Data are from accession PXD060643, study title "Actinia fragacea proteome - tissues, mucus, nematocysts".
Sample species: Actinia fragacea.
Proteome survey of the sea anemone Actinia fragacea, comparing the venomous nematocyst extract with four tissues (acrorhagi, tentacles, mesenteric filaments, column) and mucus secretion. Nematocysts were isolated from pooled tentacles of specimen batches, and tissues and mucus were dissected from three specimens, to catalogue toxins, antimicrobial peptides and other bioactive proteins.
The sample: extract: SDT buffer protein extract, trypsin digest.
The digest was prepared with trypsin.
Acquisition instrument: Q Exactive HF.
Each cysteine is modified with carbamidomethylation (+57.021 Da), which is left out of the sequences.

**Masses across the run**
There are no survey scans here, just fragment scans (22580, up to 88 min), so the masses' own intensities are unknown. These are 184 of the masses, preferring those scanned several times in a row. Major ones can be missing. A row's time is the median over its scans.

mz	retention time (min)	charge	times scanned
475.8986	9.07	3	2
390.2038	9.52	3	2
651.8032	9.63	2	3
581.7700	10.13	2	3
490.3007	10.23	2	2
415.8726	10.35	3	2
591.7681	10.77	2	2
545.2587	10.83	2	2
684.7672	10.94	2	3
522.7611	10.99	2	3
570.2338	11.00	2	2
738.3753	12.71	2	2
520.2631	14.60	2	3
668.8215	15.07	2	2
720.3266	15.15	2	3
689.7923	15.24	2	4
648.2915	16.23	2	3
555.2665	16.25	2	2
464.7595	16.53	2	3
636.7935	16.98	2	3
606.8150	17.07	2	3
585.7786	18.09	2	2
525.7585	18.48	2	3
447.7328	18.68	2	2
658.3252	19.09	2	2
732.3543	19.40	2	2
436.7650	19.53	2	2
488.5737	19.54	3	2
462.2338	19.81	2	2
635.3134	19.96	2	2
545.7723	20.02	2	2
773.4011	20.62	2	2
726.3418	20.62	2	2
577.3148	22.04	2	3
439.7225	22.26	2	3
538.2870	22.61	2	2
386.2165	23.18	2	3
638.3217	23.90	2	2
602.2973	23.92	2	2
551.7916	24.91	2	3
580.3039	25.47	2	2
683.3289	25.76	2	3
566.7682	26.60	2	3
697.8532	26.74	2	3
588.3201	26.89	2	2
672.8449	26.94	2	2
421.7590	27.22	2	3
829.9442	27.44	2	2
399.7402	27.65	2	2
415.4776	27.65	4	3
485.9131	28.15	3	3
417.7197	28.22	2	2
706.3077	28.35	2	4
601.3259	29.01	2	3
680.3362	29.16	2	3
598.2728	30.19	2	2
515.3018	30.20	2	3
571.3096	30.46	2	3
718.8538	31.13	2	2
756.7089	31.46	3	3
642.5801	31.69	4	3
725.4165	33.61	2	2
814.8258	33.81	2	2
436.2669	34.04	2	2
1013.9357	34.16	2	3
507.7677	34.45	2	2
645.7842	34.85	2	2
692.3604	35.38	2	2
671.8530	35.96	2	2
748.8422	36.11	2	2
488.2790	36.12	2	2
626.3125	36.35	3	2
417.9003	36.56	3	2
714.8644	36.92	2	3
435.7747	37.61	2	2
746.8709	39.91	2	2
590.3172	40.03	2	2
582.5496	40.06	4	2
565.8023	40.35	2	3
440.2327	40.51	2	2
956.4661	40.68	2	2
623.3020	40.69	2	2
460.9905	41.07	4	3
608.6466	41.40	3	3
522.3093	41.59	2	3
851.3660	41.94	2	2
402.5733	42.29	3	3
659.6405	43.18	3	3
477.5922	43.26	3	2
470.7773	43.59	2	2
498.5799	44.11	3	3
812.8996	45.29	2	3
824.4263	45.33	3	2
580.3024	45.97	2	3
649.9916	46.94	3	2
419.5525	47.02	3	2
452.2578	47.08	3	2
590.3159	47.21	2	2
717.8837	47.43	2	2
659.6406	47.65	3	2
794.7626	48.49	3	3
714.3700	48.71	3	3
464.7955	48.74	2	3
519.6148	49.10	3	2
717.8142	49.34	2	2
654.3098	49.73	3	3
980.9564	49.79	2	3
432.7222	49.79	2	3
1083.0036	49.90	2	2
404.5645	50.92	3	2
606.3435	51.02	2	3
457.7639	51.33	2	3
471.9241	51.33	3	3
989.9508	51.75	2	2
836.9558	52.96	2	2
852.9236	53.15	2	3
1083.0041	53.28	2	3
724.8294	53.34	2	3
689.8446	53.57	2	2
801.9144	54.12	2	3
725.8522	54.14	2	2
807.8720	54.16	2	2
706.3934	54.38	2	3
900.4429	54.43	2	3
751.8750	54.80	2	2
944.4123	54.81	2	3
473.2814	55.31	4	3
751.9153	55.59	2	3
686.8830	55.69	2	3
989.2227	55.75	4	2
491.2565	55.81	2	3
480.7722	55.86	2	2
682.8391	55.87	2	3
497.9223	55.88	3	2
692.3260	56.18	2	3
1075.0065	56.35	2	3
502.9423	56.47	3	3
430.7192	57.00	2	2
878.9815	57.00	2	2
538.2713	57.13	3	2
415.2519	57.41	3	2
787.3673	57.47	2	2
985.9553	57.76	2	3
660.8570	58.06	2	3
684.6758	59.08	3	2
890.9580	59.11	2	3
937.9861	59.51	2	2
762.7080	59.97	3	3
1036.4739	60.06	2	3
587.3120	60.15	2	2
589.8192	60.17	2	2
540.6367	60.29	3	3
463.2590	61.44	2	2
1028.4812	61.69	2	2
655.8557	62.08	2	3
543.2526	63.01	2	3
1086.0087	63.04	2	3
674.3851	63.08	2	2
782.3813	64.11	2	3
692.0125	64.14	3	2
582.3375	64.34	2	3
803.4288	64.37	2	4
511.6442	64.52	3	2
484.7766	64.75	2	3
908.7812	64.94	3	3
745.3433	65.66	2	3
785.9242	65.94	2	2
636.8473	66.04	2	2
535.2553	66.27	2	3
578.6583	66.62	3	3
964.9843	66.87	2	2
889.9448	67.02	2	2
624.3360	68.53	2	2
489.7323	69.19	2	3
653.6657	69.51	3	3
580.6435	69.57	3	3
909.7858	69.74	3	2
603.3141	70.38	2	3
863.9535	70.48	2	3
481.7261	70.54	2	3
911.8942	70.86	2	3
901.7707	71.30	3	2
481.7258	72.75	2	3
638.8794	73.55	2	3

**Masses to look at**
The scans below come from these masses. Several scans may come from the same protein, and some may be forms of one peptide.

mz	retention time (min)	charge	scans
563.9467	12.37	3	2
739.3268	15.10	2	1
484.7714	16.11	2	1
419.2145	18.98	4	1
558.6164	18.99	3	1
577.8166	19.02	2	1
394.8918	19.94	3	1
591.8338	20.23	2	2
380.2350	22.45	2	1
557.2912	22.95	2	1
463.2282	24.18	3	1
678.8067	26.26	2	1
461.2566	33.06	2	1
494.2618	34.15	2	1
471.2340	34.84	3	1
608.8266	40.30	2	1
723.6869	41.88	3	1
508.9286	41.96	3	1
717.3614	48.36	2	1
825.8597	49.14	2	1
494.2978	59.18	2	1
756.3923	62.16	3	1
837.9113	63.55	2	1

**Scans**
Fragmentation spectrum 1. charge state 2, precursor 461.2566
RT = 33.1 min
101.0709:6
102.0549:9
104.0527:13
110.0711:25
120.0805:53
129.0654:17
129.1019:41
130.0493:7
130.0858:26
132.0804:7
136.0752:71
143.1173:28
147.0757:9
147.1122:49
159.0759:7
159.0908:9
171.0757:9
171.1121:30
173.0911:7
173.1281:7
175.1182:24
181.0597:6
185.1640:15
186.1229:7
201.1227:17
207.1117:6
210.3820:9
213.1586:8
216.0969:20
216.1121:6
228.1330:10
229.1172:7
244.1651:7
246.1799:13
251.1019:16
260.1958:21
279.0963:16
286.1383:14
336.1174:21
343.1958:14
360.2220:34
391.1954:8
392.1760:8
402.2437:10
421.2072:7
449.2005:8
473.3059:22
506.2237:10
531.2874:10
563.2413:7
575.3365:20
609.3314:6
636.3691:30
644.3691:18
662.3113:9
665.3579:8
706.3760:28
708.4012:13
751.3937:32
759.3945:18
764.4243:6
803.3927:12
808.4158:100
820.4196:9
Ion assignments: {"129.1019": "y1-H2O", "130.0858": "y1-NH3", "136.0752": "imm Y", "143.1173": "a2", "147.1122": "y1", "171.1121": "b2", "228.1330": "int LN", "246.1799": "y2", "251.1019": "int DY-CO", "279.0963": "int DY", "286.1383": "b3", "336.1174": "int GDY", "343.1958": "y3-NH3", "360.2220": "y3", "391.1954": "int YLN", "421.2072": "a4", "449.2005": "b4", "473.3059": "y4", "506.2237": "int DYLN", "636.3691": "y5", "751.3937": "y6", "808.4158": "y7"}
Top hit: LGDYLNVK
Probability: 99%

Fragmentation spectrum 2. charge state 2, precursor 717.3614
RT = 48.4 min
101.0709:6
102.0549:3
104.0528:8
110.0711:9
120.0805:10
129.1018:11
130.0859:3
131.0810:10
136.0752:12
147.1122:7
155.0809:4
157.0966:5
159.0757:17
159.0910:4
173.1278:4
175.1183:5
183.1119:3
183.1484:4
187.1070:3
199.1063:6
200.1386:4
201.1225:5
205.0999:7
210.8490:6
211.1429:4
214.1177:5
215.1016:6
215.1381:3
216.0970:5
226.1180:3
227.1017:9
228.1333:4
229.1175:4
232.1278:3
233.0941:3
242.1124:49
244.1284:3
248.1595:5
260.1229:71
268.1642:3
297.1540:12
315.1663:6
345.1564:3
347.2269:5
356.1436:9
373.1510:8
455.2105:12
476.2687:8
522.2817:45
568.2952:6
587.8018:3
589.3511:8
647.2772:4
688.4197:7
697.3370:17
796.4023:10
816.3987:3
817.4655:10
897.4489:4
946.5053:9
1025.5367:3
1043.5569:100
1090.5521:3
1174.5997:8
Ion assignments: {"102.0549": "imm E", "104.0528": "imm M", "129.1018": "y1-H2O", "130.0859": "y1-NH3", "131.0810": "a2", "147.1122": "y1", "159.0757": "b2", "173.1278": "int VT-CO", "183.1119": "int VT-H2O", "199.1063": "int PE-CO", "201.1225": "int VT", "205.0999": "int TM-CO", "227.1017": "int PE", "229.1175": "int EV", "232.1278": "a3", "233.0941": "int TM", "242.1124": "b3-H2O", "248.1595": "y2", "260.1229": "b3", "347.2269": "y3", "356.1436": "int PEE", "373.1510": "b4-H2O", "455.2105": "int PEEV", "476.2687": "y4", "522.2817": "y9++", "568.2952": "int PEEVL", "587.8018": "y10++", "589.3511": "y5", "688.4197": "y6", "697.3370": "int PEEVLE", "817.4655": "y7", "946.5053": "y8", "1043.5569": "y9", "1174.5997": "y10"}
Top hit: SATMPEEVLEVTK
Probability: 99%

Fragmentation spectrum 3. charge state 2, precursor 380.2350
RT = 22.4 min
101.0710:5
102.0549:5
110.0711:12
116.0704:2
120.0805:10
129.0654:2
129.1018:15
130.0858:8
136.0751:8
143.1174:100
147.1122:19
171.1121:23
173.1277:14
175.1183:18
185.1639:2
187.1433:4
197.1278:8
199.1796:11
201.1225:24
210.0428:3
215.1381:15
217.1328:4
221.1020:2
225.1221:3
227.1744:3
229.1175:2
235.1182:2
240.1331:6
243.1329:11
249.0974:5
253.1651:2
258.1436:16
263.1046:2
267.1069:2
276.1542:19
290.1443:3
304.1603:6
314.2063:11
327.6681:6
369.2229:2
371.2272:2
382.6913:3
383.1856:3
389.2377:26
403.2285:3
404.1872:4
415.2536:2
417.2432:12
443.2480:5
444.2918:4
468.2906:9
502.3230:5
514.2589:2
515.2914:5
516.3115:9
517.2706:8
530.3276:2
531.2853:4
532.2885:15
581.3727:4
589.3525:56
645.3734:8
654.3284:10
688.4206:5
Ion assignments: {"102.0549": "imm E", "129.1018": "y1-H2O", "130.0858": "y1-NH3", "143.1174": "a2", "147.1122": "y1", "171.1121": "b2", "173.1277": "int SI-CO", "199.1796": "int IL-CO", "201.1225": "int SI", "215.1381": "int LE-CO", "225.1221": "int LE-H2O", "227.1744": "int IL", "240.1331": "b3-H2O", "243.1329": "int LE", "258.1436": "b3", "276.1542": "y2", "314.2063": "int SIL", "371.2272": "b4", "389.2377": "y3", "443.2480": "int SILE", "502.3230": "y4", "589.3525": "y5", "688.4206": "y6"}
Top hit: AVSILEK
Probability: 99%

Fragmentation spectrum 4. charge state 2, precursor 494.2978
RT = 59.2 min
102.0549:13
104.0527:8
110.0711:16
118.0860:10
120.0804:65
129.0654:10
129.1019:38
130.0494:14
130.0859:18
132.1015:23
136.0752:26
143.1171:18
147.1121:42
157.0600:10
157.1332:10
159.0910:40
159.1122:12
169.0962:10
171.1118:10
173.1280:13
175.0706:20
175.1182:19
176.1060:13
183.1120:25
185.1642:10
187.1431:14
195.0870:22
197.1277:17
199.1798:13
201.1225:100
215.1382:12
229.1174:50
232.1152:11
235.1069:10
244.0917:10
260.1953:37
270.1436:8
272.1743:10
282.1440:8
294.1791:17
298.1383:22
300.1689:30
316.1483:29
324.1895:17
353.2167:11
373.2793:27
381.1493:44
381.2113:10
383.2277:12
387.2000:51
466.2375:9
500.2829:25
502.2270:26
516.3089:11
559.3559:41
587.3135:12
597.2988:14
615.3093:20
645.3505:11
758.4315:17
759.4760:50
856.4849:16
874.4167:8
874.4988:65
Ion assignments: {"129.1019": "y1-H2O", "130.0859": "y1-NH3", "147.1121": "y1", "159.0910": "imm W", "201.1225": "a2", "229.1174": "b2", "260.1953": "y2", "272.1743": "int IW-CO", "298.1383": "b3-H2O", "300.1689": "int IW", "316.1483": "b3", "373.2793": "y3", "387.2000": "int SIW", "500.2829": "int SIWL", "502.2270": "int DSIW", "559.3559": "y4", "587.3135": "a5", "597.2988": "b5-H2O", "615.3093": "b5", "759.4760": "y6", "856.4849": "y7-H2O", "874.4988": "y7"}
Top hit: IDSIWLIK
Probability: 99%

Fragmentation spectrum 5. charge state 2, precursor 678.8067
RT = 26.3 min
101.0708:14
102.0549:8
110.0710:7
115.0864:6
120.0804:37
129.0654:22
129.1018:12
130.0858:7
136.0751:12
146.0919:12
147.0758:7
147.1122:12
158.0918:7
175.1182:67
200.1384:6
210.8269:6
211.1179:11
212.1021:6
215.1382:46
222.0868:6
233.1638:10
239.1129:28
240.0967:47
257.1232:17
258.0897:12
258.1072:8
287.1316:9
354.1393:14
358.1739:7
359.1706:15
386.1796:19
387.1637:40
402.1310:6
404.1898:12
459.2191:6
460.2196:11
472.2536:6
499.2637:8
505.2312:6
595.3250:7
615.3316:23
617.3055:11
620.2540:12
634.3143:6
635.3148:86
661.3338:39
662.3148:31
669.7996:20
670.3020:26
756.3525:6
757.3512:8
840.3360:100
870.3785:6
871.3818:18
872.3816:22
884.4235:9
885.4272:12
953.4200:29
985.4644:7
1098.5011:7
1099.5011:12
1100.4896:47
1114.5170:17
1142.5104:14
Ion assignments: {"101.0708": "a1", "120.0804": "imm F", "136.0751": "imm Y", "158.0918": "y1-NH3", "175.1182": "y1", "239.1129": "b2-H2O", "240.0967": "b2-NH3", "257.1232": "b2", "386.1796": "b3-H2O", "387.1637": "b3-NH3", "404.1898": "b3", "499.2637": "b4-H2O", "620.2540": "y6", "669.7996": "prec-H2O++", "670.3020": "prec-H2O++ M+1", "840.3360": "y8", "953.4200": "y9", "1100.4896": "y10"}
Top hit: QQFIYGGCGGNR
Probability: 90%

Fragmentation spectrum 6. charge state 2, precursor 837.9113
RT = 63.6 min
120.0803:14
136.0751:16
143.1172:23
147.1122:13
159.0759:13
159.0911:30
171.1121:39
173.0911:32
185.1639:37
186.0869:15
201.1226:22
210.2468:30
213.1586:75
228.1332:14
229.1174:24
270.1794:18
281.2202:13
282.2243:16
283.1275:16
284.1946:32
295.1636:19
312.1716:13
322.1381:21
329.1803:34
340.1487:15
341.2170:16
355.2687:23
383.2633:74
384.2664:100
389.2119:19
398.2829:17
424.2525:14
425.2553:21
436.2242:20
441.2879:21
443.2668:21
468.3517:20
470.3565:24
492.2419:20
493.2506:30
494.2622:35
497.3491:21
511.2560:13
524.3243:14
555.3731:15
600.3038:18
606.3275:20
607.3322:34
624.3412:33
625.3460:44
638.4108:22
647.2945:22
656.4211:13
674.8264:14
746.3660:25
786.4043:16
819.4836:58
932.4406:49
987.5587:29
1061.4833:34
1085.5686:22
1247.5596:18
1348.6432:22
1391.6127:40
Ion assignments: {"143.1172": "a2", "147.1122": "y1", "159.0911": "imm W", "171.1121": "b2", "284.1946": "b3", "341.2170": "b4", "389.2119": "y3", "647.2945": "y5", "746.3660": "y6", "932.4406": "y7", "1061.4833": "y8", "1247.5596": "y9", "1391.6127": "y11"}
Top hit: GLIGSWEWVEENQK
Probability: 99%

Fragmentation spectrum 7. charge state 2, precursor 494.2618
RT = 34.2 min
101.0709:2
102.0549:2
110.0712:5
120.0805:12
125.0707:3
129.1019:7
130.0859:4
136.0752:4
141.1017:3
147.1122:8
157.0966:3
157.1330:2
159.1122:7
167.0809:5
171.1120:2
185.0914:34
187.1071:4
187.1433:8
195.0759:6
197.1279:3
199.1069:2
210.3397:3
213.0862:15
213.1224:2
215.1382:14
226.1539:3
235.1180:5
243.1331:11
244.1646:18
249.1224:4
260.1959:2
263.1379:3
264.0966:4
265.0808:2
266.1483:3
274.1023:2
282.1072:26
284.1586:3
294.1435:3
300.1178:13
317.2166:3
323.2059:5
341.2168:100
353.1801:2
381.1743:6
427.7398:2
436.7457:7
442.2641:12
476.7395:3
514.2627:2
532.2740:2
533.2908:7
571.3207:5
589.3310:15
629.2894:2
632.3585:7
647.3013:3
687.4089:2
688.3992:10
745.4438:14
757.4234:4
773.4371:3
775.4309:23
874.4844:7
Ion assignments: {"120.0805": "imm F", "129.1019": "y1-H2O", "130.0859": "y1-NH3", "147.1122": "y1", "159.1122": "int SV-CO", "171.1120": "int TP-CO", "185.0914": "a2", "187.1071": "int SV", "195.0759": "b2-H2O", "199.1069": "int TP", "213.0862": "b2", "213.1224": "y4-NH3++", "226.1539": "y2-H2O", "244.1646": "y2", "249.1224": "int FT", "266.1483": "int PSV-H2O", "282.1072": "b3-H2O", "284.1586": "int PSV", "300.1178": "b3", "323.2059": "y3-H2O", "341.2168": "y3", "381.1743": "b4-H2O", "427.7398": "y8-H2O++", "436.7457": "y8++", "442.2641": "y4", "532.2740": "int PSVFT", "571.3207": "y5-H2O", "589.3310": "y5", "629.2894": "b6-H2O", "647.3013": "b6", "688.3992": "y6", "757.4234": "y7-H2O", "775.4309": "y7"}
Top hit: DPSVFTPPK
Probability: 99%

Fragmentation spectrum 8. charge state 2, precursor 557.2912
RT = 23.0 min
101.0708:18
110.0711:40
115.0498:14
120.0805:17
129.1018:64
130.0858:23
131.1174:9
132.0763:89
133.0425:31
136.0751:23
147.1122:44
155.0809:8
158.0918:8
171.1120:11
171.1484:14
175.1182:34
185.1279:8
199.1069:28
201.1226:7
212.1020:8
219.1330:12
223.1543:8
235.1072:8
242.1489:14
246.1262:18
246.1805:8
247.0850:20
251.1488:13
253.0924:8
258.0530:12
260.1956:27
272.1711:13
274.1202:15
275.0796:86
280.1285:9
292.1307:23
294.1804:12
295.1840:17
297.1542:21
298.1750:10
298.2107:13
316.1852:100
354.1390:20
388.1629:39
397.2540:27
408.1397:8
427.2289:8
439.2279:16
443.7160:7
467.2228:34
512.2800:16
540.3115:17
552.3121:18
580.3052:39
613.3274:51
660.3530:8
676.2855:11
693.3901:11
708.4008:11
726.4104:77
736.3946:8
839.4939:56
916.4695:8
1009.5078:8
Ion assignments: {"110.0711": "imm H", "129.1018": "y1-H2O", "130.0858": "y1-NH3", "133.0425": "imm C(cam)", "147.1122": "y1", "247.0850": "a2", "258.0530": "b2-NH3", "260.1956": "y2", "275.0796": "b2", "354.1390": "int TDH", "388.1629": "b3", "397.2540": "y3", "467.2228": "int ITDH", "512.2800": "y4", "613.3274": "y5", "708.4008": "y6-H2O", "726.4104": "y6", "839.4939": "y7"}
Top hit: NCLITDHIK
Probability: 99%

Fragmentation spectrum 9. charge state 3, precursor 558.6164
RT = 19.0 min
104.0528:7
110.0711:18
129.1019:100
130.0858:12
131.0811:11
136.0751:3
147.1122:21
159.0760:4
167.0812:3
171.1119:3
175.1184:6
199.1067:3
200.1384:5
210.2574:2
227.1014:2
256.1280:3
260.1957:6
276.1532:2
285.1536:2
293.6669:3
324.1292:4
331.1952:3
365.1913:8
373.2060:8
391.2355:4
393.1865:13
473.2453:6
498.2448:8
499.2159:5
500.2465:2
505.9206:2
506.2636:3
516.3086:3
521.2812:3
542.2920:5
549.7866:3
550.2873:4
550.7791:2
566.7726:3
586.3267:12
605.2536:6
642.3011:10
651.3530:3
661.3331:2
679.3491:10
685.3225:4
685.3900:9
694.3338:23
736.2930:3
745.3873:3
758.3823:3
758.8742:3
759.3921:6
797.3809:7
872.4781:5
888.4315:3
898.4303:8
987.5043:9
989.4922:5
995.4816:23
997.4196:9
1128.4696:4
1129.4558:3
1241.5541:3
Ion assignments: {"104.0528": "imm M", "110.0711": "imm H", "129.1019": "y1-H2O", "130.0858": "y1-NH3", "131.0811": "a2", "136.0751": "imm Y", "147.1122": "y1", "159.0760": "b2", "171.1119": "int PT-CO", "199.1067": "int PT", "200.1384": "int AK", "256.1280": "int PSA", "260.1957": "y2", "391.2355": "y3", "393.1865": "int PSAH", "498.2448": "y8++", "505.9206": "y13+++", "506.2636": "y4", "542.2920": "b6", "566.7726": "y9++", "605.2536": "int PTYQD", "642.3011": "b12++", "651.3530": "a7", "661.3331": "b7-H2O", "679.3491": "b7", "685.3225": "y12-H2O++", "694.3338": "y12++", "736.2930": "int PTYQDM", "758.3823": "y13++", "797.3809": "y6", "898.4303": "y7", "995.4816": "y8"}
Top hit: SAKPSAHPTYQDMIK
Probability: 99%

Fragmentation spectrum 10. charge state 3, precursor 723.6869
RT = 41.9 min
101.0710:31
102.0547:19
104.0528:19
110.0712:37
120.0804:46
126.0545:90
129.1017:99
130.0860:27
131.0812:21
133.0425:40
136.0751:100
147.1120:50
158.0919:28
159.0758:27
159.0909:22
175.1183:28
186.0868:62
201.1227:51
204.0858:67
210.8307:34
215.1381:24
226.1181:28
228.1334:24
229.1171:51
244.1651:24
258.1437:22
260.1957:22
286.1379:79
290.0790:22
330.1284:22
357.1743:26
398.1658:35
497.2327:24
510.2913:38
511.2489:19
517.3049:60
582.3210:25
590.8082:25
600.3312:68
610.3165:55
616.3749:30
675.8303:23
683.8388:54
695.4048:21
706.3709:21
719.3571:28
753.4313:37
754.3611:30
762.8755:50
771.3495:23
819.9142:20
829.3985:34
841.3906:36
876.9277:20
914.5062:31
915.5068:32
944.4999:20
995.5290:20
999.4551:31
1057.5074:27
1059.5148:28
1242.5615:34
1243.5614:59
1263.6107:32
Ion assignments: {"101.0710": "imm Q", "102.0547": "imm E", "104.0528": "imm M", "110.0712": "imm H", "158.0919": "y1-NH3", "175.1183": "y1", "258.1437": "a3", "286.1379": "b3", "517.3049": "y5", "590.8082": "y11++", "616.3749": "y6", "683.8388": "y13++", "719.3571": "y14++", "753.4313": "y7", "754.3611": "y15-NH3++", "762.8755": "y15++", "876.9277": "y17++", "995.5290": "y9"}
Top hit: GDLMDLSAGEANNQHVAAVTR
Probability: 99%

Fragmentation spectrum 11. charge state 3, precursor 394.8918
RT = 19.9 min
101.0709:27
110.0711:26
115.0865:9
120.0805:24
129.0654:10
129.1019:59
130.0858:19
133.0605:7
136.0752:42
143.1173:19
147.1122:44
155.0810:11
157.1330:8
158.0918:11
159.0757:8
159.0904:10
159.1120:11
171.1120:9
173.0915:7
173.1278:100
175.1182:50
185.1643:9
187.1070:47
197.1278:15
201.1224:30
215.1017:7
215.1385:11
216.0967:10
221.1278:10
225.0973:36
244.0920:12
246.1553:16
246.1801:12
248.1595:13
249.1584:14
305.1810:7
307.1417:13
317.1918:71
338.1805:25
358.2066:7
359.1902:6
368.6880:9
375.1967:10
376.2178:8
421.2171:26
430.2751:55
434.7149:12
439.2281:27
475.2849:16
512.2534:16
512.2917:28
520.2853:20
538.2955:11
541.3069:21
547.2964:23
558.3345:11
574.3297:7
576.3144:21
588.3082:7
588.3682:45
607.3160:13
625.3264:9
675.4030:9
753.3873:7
Ion assignments: {"101.0709": "imm Q", "110.0711": "imm H", "158.0918": "y1-NH3", "175.1182": "y1", "225.0973": "b2", "246.1553": "y2", "317.1918": "y3", "338.1805": "b3", "421.2171": "b4-H2O", "430.2751": "y4", "439.2281": "b4", "520.2853": "b5-H2O", "538.2955": "b5", "541.3069": "y5-NH3", "558.3345": "y5", "607.3160": "b6-H2O", "625.3264": "b6", "753.3873": "b7"}
Top hit: SHLTVSQIAAR
Probability: 99%

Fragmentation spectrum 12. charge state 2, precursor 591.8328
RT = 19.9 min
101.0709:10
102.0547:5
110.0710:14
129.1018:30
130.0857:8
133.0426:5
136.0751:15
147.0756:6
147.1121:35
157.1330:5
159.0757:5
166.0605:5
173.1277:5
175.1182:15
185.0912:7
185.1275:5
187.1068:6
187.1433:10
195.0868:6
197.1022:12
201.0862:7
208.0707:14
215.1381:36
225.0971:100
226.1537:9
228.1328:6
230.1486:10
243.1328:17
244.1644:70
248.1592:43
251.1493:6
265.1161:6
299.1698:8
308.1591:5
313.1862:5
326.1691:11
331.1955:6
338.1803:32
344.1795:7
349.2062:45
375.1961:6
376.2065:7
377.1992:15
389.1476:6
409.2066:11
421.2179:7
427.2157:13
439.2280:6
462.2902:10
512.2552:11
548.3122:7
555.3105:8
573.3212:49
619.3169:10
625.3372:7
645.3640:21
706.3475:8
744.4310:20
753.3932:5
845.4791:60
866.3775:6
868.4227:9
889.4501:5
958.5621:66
The same neutral mass as scan 11, in a different charge state and at about the same time. Shared peaks include that scan's b2, b3, b4 and y1.
Ion assignments: {"101.0709": "imm Q", "110.0710": "imm H", "175.1182": "y1", "197.1022": "a2", "225.0971": "b2", "313.1862": "int QIA", "338.1803": "b3", "377.1992": "b7++", "421.2179": "b4-H2O", "439.2280": "b4", "548.3122": "y10++", "645.3640": "y6", "744.4310": "y7", "845.4791": "y8", "958.5621": "y9"}
Top hit: SHLTVSQIAAR
Probability: 99%

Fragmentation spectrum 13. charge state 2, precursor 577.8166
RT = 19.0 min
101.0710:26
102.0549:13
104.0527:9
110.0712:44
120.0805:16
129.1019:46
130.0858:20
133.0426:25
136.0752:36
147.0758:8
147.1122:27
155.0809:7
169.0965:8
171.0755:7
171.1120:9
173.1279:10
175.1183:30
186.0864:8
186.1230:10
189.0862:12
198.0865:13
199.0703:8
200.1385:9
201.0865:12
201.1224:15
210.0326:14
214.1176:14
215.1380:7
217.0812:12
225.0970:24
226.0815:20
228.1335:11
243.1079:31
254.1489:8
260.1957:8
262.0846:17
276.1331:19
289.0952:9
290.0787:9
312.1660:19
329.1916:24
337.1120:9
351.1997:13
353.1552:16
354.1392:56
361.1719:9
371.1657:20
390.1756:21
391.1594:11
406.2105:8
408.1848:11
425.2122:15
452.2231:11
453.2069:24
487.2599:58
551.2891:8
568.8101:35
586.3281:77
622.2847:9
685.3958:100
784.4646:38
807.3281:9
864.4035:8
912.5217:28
Ion assignments: {"101.0710": "a1", "155.0809": "int PG", "175.1183": "y1", "200.1385": "int QV-CO", "225.0970": "b2-H2O", "226.0815": "b2-NH3", "228.1335": "int QV", "243.1079": "b2", "312.1660": "y3-NH3", "329.1916": "y3", "353.1552": "b3-H2O", "354.1392": "b3-NH3", "371.1657": "b3", "452.2231": "b4-H2O", "453.2069": "b4-NH3", "487.2599": "y5", "551.2891": "b5-H2O", "568.8101": "prec-H2O++", "586.3281": "y6", "685.3958": "y7", "784.4646": "y8", "912.5217": "y9"}
Top hit: QNQVVVGTPGR
Probability: 99%

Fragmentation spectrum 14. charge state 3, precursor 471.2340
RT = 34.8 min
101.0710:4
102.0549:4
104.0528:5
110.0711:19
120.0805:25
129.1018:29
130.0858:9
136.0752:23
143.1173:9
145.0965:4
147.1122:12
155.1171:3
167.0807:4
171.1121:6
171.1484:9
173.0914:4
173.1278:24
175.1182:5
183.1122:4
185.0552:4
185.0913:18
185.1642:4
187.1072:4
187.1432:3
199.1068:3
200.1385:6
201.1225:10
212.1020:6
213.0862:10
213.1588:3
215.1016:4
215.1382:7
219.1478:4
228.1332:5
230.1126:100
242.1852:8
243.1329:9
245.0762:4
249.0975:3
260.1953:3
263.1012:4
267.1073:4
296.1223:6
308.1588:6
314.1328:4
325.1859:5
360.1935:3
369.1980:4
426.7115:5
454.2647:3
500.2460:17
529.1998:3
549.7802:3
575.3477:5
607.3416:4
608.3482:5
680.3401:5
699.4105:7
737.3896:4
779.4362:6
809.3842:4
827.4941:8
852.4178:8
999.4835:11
Ion assignments: {"102.0549": "imm E", "110.0711": "imm H", "120.0805": "imm F", "129.1018": "y1-H2O", "130.0858": "y1-NH3", "147.1122": "y1", "185.0913": "a2", "213.0862": "b2", "242.1852": "y2-H2O", "260.1953": "y2", "296.1223": "b3-H2O", "314.1328": "b3", "325.1859": "int PNL", "360.1935": "y6-H2O++", "369.1980": "y6++", "426.7115": "y7++", "454.2647": "y4-NH3", "500.2460": "y8++", "529.1998": "int FDEH", "549.7802": "y9++", "608.3482": "y5", "737.3896": "y6", "852.4178": "y7", "999.4835": "y8"}
Top hit: DPTVFDEHPNLK
Probability: 99%

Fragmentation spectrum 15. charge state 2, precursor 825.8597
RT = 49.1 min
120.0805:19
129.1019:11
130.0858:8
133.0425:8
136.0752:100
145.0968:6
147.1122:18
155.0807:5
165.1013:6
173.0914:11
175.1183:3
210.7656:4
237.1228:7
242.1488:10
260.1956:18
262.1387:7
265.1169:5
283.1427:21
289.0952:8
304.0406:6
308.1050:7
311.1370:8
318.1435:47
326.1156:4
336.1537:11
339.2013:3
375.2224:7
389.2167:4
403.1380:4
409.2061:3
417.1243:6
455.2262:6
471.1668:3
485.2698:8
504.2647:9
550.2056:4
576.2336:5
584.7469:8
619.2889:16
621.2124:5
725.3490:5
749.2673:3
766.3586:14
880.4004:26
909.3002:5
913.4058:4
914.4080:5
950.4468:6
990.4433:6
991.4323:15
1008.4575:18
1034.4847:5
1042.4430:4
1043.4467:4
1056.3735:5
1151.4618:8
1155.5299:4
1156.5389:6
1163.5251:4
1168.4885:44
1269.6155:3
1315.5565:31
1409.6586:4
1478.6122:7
Ion assignments: {"120.0805": "imm F", "129.1019": "y1-H2O", "130.0858": "y1-NH3", "133.0425": "imm C(cam)", "136.0752": "imm Y", "145.0968": "a2", "147.1122": "y1", "155.0807": "b2-H2O", "173.0914": "b2", "237.1228": "int TY-CO", "260.1956": "y2", "265.1169": "int TY", "283.1427": "int YF-CO", "289.0952": "int CQ", "308.1050": "int FC", "311.1370": "int YF", "318.1435": "b3-H2O", "336.1537": "b3", "375.2224": "y3", "403.1380": "int CQN", "471.1668": "int YFC", "504.2647": "y4", "550.2056": "int FCQN", "576.2336": "y9-NH3++", "584.7469": "y9++", "619.2889": "y5", "766.3586": "y6", "880.4004": "y7", "990.4433": "y8-H2O", "991.4323": "y8-NH3", "1008.4575": "y8", "1151.4618": "y9-NH3", "1168.4885": "y9", "1315.5565": "y10", "1478.6122": "y11"}
Top hit: ATYFCQNFDEDIK
Probability: 99%

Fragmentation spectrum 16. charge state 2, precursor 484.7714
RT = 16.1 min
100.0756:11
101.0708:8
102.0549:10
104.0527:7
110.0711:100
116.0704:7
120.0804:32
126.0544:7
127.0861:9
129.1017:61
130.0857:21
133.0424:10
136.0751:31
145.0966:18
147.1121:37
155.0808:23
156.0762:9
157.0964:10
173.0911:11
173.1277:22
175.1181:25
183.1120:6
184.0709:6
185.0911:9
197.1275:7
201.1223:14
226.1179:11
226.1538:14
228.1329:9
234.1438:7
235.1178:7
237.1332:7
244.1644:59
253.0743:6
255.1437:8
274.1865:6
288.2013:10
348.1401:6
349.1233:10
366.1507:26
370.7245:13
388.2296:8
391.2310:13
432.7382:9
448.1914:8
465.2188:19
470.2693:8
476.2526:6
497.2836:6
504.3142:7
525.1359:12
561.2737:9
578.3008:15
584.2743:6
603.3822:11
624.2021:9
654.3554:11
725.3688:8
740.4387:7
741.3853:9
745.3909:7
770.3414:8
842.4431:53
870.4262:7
Ion assignments: {"110.0711": "imm H", "120.0804": "imm F", "129.1017": "y1-H2O", "130.0857": "y1-NH3", "147.1121": "y1", "226.1538": "y2-H2O", "237.1332": "int HV", "244.1644": "y2", "348.1401": "b3-H2O", "349.1233": "b3-NH3", "366.1507": "b3", "370.7245": "y6++", "391.2310": "y3", "448.1914": "b4-NH3", "465.2188": "b4", "476.2526": "prec-NH3++", "497.2836": "int HVIF", "504.3142": "y4", "561.2737": "b5-NH3", "578.3008": "b5", "603.3822": "y5", "725.3688": "b6", "740.4387": "y6"}
Top hit: NNHVIFPK
Probability: 99%

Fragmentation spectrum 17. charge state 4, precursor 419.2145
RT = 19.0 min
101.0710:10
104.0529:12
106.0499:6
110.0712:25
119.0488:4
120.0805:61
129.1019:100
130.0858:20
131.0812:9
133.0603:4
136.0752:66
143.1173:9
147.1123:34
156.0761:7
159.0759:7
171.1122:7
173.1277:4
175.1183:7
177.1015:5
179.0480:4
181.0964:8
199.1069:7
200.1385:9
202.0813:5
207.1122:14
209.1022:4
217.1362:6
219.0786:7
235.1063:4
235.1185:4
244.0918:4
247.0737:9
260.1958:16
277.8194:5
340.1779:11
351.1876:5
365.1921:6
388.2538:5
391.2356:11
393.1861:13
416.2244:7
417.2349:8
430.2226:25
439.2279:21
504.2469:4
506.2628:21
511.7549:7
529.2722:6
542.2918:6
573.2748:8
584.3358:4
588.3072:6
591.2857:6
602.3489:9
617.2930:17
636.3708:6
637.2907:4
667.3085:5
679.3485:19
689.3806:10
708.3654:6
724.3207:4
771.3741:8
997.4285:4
Same neutral mass as scan 9, at another charge and at about the same time. Shared peaks include that scan's b2, b6, b7, y1, y2, y3 and y4.
Ion assignments: {"101.0710": "imm Q", "104.0529": "imm M", "110.0712": "imm H", "129.1019": "y1-H2O", "130.0858": "y1-NH3", "131.0812": "a2", "136.0752": "imm Y", "147.1123": "y1", "159.0759": "b2", "171.1122": "int PT-CO", "181.0964": "int PT-H2O", "199.1069": "int PT", "200.1385": "int AK", "209.1022": "int AH", "219.0786": "int DM-CO", "235.1185": "int HP", "244.0918": "int QD", "247.0737": "int DM", "260.1958": "y2", "340.1779": "b7++", "391.2356": "y3", "393.1861": "int PSAH", "430.2226": "b9-H2O++", "439.2279": "b9++", "506.2628": "y4", "511.7549": "b10-H2O++", "542.2918": "b6", "591.2857": "int PSAHPT", "617.2930": "y5-NH3", "637.2907": "y11-NH3++", "679.3485": "b7"}
Top hit: SAKPSAHPTYQDMIK
Probability: 99%

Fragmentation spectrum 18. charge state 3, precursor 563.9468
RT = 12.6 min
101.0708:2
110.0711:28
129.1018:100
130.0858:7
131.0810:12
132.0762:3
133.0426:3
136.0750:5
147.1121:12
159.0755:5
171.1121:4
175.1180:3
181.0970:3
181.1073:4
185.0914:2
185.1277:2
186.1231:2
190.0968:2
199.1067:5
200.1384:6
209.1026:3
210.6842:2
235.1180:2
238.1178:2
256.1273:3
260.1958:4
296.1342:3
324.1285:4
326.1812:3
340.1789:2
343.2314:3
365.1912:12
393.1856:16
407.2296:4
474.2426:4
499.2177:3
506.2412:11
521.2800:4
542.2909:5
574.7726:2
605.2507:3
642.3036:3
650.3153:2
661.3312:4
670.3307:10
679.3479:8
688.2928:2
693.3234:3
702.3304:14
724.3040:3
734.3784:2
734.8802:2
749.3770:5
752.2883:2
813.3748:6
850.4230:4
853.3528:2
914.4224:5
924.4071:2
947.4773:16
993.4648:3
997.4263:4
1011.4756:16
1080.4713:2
Relative to scan 17, this peptide measures about 15.99 Da heavier. Recurring here: that scan's b2, b6, b7, b7++, y1 and y2. Moved by the same mass: scan 17's y3 to 407.2296.
Ion assignments: {"101.0708": "imm Q", "110.0711": "imm H", "129.1018": "y1-H2O", "130.0858": "y1-NH3", "131.0810": "a2", "136.0750": "imm Y", "147.1121": "y1", "159.0755": "b2", "238.1178": "int PSA-H2O", "256.1273": "int PSA", "260.1958": "y2", "296.1342": "int SAH", "340.1789": "b7++", "343.2314": "y3-CH4SO", "393.1856": "int PSAH", "407.2296": "y3", "474.2426": "y8-CH4SO++", "506.2412": "y8++", "542.2909": "b6", "574.7726": "y9++", "605.2507": "int PTYQD", "642.3036": "b12++", "650.3153": "y5", "661.3312": "b7-H2O", "670.3307": "y12-CH4SO++", "679.3479": "b7", "693.3234": "y12-H2O++", "702.3304": "y12++", "749.3770": "y6-CH4SO", "752.2883": "int PTYQDM[+15.9949]", "813.3748": "y6", "850.4230": "y7-CH4SO", "914.4224": "y7", "947.4773": "y8-CH4SO", "993.4648": "y8-H2O", "1011.4756": "y8"}
Top hit: SAKPSAHPTYQDM[+15.9949]IK
Probability: 99%

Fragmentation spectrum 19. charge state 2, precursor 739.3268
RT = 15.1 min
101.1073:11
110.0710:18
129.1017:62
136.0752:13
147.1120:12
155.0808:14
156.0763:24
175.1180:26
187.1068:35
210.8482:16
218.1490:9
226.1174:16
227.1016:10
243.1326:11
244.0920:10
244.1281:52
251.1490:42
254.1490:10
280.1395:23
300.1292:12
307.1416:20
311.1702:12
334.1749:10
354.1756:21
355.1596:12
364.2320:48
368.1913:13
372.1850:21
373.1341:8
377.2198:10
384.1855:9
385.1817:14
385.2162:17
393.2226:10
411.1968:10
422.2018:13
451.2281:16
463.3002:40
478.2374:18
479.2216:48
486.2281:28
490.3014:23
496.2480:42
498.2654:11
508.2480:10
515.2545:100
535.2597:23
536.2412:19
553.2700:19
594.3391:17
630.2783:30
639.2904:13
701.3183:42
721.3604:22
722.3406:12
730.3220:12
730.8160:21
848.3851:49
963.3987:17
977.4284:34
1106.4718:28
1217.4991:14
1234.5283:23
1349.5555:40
Ion assignments: {"101.1073": "a1", "155.0808": "int GP", "175.1180": "y1", "226.1174": "b2-H2O", "227.1016": "b2-NH3", "244.0920": "int DQ", "244.1281": "b2", "354.1756": "b3-H2O", "355.1596": "b3-NH3", "372.1850": "b3", "373.1341": "int DQE", "384.1855": "y3-NH3", "515.2545": "y5", "701.3183": "y7", "730.3220": "prec-H2O++", "730.8160": "prec-NH3++", "963.3987": "b8", "977.4284": "y9", "1106.4718": "y10", "1217.4991": "y11-NH3", "1234.5283": "y11", "1349.5555": "y12"}
Top hit: KDQEEFADGGPER
Probability: 90%

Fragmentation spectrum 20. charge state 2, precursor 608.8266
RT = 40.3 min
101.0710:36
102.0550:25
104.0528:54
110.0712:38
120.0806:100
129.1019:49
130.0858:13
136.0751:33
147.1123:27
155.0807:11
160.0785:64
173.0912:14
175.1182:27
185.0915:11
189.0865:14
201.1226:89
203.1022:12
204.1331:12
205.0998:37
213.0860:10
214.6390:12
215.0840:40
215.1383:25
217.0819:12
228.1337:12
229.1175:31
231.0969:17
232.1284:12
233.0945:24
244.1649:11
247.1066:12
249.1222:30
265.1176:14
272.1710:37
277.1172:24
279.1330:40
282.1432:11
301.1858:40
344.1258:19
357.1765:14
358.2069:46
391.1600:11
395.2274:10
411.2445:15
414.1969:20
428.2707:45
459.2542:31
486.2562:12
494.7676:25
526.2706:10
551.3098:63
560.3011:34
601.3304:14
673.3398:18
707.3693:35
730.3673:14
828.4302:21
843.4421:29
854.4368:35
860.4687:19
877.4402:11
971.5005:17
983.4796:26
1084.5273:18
Ion assignments: {"101.0710": "imm Q", "120.0806": "imm F", "175.1182": "y1", "201.1226": "a2", "229.1175": "b2", "272.1710": "y2", "357.1765": "b3", "411.2445": "y3-NH3", "414.1969": "b4", "428.2707": "y3", "486.2562": "y8-NH3++", "494.7676": "y8++", "526.2706": "y4-NH3", "551.3098": "y9++", "673.3398": "y5-NH3", "843.4421": "y7-NH3", "860.4687": "y7", "971.5005": "y8-NH3"}
Top hit: DIQGIFDRPR
Probability: 99%
Probable second peptide in the scan: MTEFFTTGPGK/2 at m/z 608.29, with y1 147.1123, y2 204.1331, b2 233.0945, y3 301.1858, y4 358.2069, y5 459.2542, y6 560.3011, y7 707.3693, y8 854.4368, y9 983.4796, y10 1084.5273

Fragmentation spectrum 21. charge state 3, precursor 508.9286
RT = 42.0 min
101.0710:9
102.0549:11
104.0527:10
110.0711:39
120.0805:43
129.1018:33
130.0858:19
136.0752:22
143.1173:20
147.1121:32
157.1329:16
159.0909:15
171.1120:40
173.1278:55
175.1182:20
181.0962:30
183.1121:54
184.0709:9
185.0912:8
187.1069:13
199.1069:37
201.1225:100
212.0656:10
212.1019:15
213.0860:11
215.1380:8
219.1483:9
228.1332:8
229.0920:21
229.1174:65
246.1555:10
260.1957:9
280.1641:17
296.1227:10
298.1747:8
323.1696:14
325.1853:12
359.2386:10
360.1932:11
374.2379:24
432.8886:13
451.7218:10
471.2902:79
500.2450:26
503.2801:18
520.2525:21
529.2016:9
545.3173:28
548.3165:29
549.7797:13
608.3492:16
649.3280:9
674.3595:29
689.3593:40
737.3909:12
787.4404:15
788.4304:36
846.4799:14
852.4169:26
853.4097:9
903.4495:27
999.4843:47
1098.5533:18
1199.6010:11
Compared with scan 14, this peptide measures about 113.08 Da heavier. Recurring here: scan 14's y1, y2, y5, y6, y7, y8, y8++ and y9++.
Ion assignments: {"102.0549": "imm E", "110.0711": "imm H", "120.0805": "imm F", "129.1018": "y1-H2O", "130.0858": "y1-NH3", "147.1121": "y1", "171.1120": "int PT-CO", "181.0962": "int PT-H2O", "185.0912": "int DP-CO", "199.1069": "int PT", "201.1225": "a2", "212.1019": "int PN", "213.0860": "int DP", "228.1332": "int NL", "229.1174": "b2", "260.1957": "y2", "298.1747": "a3", "325.1853": "int PNL", "360.1932": "y6-H2O++", "374.2379": "y3", "432.8886": "y11+++", "471.2902": "y4", "500.2450": "y8++", "529.2016": "int FDEH", "549.7797": "y9++", "608.3492": "y5", "737.3909": "y6", "852.4169": "y7", "999.4843": "y8", "1098.5533": "y9", "1199.6010": "y10"}
Top hit: LDPTVFDEHPNLK
Probability: 99%

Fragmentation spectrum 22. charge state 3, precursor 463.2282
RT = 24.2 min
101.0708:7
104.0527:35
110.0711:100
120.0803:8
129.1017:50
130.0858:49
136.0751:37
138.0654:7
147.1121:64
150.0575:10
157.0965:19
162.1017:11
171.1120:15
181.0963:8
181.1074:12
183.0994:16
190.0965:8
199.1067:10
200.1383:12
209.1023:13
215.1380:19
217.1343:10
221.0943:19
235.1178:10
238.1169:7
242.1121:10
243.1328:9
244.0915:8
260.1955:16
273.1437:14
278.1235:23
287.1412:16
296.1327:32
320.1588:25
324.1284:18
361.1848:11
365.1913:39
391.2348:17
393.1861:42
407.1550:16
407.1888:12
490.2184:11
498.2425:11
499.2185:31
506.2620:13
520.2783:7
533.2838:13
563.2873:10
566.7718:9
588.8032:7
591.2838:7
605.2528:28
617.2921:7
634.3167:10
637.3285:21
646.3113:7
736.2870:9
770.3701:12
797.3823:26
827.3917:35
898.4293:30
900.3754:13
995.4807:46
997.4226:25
Compared with scan 9, this peptide measures about 286.16 Da lighter. Recurring here: scan 9's y2, y3, y4, y6, y7, y8, y8++ and y9++. Shifted by that mass, divided by the ion's charge: scan 9's b7 to 393.1861 (b4 here), b12++ to 499.2185 (b9++ here).
Ion assignments: {"101.0708": "imm Q", "104.0527": "imm M", "110.0711": "imm H", "129.1017": "y1-H2O", "130.0858": "y1-NH3", "136.0751": "imm Y", "147.1121": "y1", "157.0965": "a2", "171.1120": "int PT-CO", "181.0963": "int PT-H2O", "181.1074": "int AH-CO", "199.1067": "int PT", "209.1023": "int AH", "235.1178": "int HP", "238.1169": "b3-H2O", "244.0915": "int QD", "260.1955": "y2", "278.1235": "int SAH-H2O", "287.1412": "b6-H2O++", "296.1327": "int SAH", "365.1913": "a4", "391.2348": "y3", "393.1861": "b4", "407.1550": "int YQD", "490.2184": "b9-H2O++", "498.2425": "y8++", "499.2185": "b9++", "506.2620": "y4", "563.2873": "a6", "566.7718": "y9++", "591.2838": "b6", "605.2528": "int PTYQD", "617.2921": "y5-NH3", "634.3167": "y5", "797.3823": "y6", "898.4293": "y7", "995.4807": "y8", "997.4226": "b9"}
Top hit: PSAHPTYQDMIK
Probability: 99%

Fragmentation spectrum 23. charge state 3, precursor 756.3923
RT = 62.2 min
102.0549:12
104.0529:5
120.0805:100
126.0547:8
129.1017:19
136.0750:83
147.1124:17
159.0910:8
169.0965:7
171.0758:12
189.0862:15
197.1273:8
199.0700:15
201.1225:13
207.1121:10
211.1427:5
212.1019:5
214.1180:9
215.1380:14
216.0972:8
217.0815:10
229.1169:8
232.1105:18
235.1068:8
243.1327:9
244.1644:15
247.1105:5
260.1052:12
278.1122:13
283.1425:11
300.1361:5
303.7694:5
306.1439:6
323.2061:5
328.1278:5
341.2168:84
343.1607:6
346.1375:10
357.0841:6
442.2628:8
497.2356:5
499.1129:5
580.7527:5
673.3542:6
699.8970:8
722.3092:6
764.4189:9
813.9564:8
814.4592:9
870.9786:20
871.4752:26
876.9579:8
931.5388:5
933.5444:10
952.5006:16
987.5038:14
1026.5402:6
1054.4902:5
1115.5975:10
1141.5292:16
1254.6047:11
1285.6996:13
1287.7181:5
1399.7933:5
Against scan 7, this peptide measures about 1279.65 Da heavier. The peaks in common include that scan's y1, y2, y3 and y4.
Ion assignments: {"102.0549": "a1", "120.0805": "imm F", "129.1017": "y1-H2O", "136.0750": "imm Y", "147.1124": "y1", "189.0862": "a2", "199.0700": "b2-H2O", "201.1225": "int VE-CO", "207.1121": "int SF-CO", "214.1180": "int NV", "215.1380": "int EL-CO", "217.0815": "b2", "229.1169": "int VE", "235.1068": "int SF", "243.1327": "int EL", "244.1644": "y2", "278.1122": "int YN", "323.2061": "y3-H2O", "341.2168": "y3", "343.1607": "int NVE", "346.1375": "b3-H2O", "442.2628": "y4", "699.8970": "y13++", "722.3092": "b6-H2O", "764.4189": "y14++", "813.9564": "y15++", "814.4592": "y15++ M+1", "870.9786": "y16++", "871.4752": "y16++ M+1", "952.5006": "y17++", "987.5038": "y9", "1115.5975": "y10", "1285.6996": "y12"}
Top hit: ESFYNVELGIKDPSVFTPPK
Probability: 99%

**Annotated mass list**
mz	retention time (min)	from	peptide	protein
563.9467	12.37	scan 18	SAKPSAHPTYQDM[+15.9949]IK	Late histone H1-like (A0A6P8HP23)
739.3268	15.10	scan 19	KDQEEFADGGPER	RNA helicase (A0A6P8HNP3)
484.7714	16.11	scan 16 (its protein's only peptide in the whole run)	NNHVIFPK	Uncharacterized protein LOC116303545 (A0A6P8IPJ7) (rests on one peptide)
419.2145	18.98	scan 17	SAKPSAHPTYQDMIK	Late histone H1-like (A0A6P8HP23)
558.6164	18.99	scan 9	SAKPSAHPTYQDMIK	Late histone H1-like (A0A6P8HP23)
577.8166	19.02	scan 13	QNQVVVGTPGR	RNA helicase (A0A6P8HNP3)
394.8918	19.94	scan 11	SHLTVSQIAAR	glutamate carboxypeptidase II (A0A6P8IWW8)
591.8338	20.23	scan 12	SHLTVSQIAAR	glutamate carboxypeptidase II (A0A6P8IWW8)
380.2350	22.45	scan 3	AVSILEK	RNA helicase (A0A6P8HNP3)
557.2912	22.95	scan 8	NCLITDHIK	RNA helicase (A0A6P8HNP3)
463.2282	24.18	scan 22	PSAHPTYQDMIK	Late histone H1-like (A0A6P8HP23)
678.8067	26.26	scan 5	QQFIYGGCGGNR	Actinia tenebrosa protease inhibitors (A0A6P8HC43)
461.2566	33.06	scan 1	LGDYLNVK	RNA helicase (A0A6P8HNP3)
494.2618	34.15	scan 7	DPSVFTPPK	Mammalian ependymin-related protein 1-like isoform X1 (A0A6P8IAB4)
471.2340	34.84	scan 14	DPTVFDEHPNLK	glutathione transferase (A0A6P8IZ88)
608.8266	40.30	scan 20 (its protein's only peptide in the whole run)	DIQGIFDRPR	Cytochrome P450 20A1-like (A0A6P8J5B6) (rests on one peptide)
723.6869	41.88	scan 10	GDLMDLSAGEANNQHVAAVTR	Vacuolar proton pump subunit B (A0A6P8I146)
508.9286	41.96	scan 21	LDPTVFDEHPNLK	glutathione transferase (A0A6P8IZ88)
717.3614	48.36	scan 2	SATMPEEVLEVTK	RNA helicase (A0A6P8HNP3)
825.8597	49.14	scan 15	ATYFCQNFDEDIK	glutathione transferase (A0A6P8IZ88)
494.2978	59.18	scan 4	IDSIWLIK	Purple acid phosphatase (A0A6P8HSQ0)
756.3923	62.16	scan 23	ESFYNVELGIKDPSVFTPPK	Mammalian ependymin-related protein 1-like isoform X1 (A0A6P8IAB4)
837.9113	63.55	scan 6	GLIGSWEWVEENQK	glutamate carboxypeptidase II (A0A6P8IWW8)

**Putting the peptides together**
- Scans 1, 2, 3, 8, 13 and 19: 6 peptides of RNA helicase (LOC116293930, A0A6P8HNP3, Actinia tenebrosa). These scans cover residues 11-23, 93-99, 129-136, 157-167, 175-183 and 219-231 of its 412 residues.
- Scans 6, 11 and 12: 2 peptides of glutamate carboxypeptidase II (LOC116305801, A0A6P8IWW8, Actinia tenebrosa). These scans cover residues 437-450 and 575-585 of its 747 residues.
- Scans 7 and 23: 2 peptides of Mammalian ependymin-related protein 1-like isoform X1 (LOC116299585, A0A6P8IAB4, Actinia tenebrosa). These scans cover residues 165-184 of its 201 residues.
- Scans 9, 17, 18 and 22: 2 peptides of Late histone H1-like (LOC116294630, A0A6P8HP23, Actinia tenebrosa). These scans cover residues 52-66 of its 223 residues.
- Scans 14, 15 and 21: 3 peptides of glutathione transferase (LOC116306842, A0A6P8IZ88, Actinia tenebrosa). These scans cover residues 115-127 and 172-184 of its 227 residues.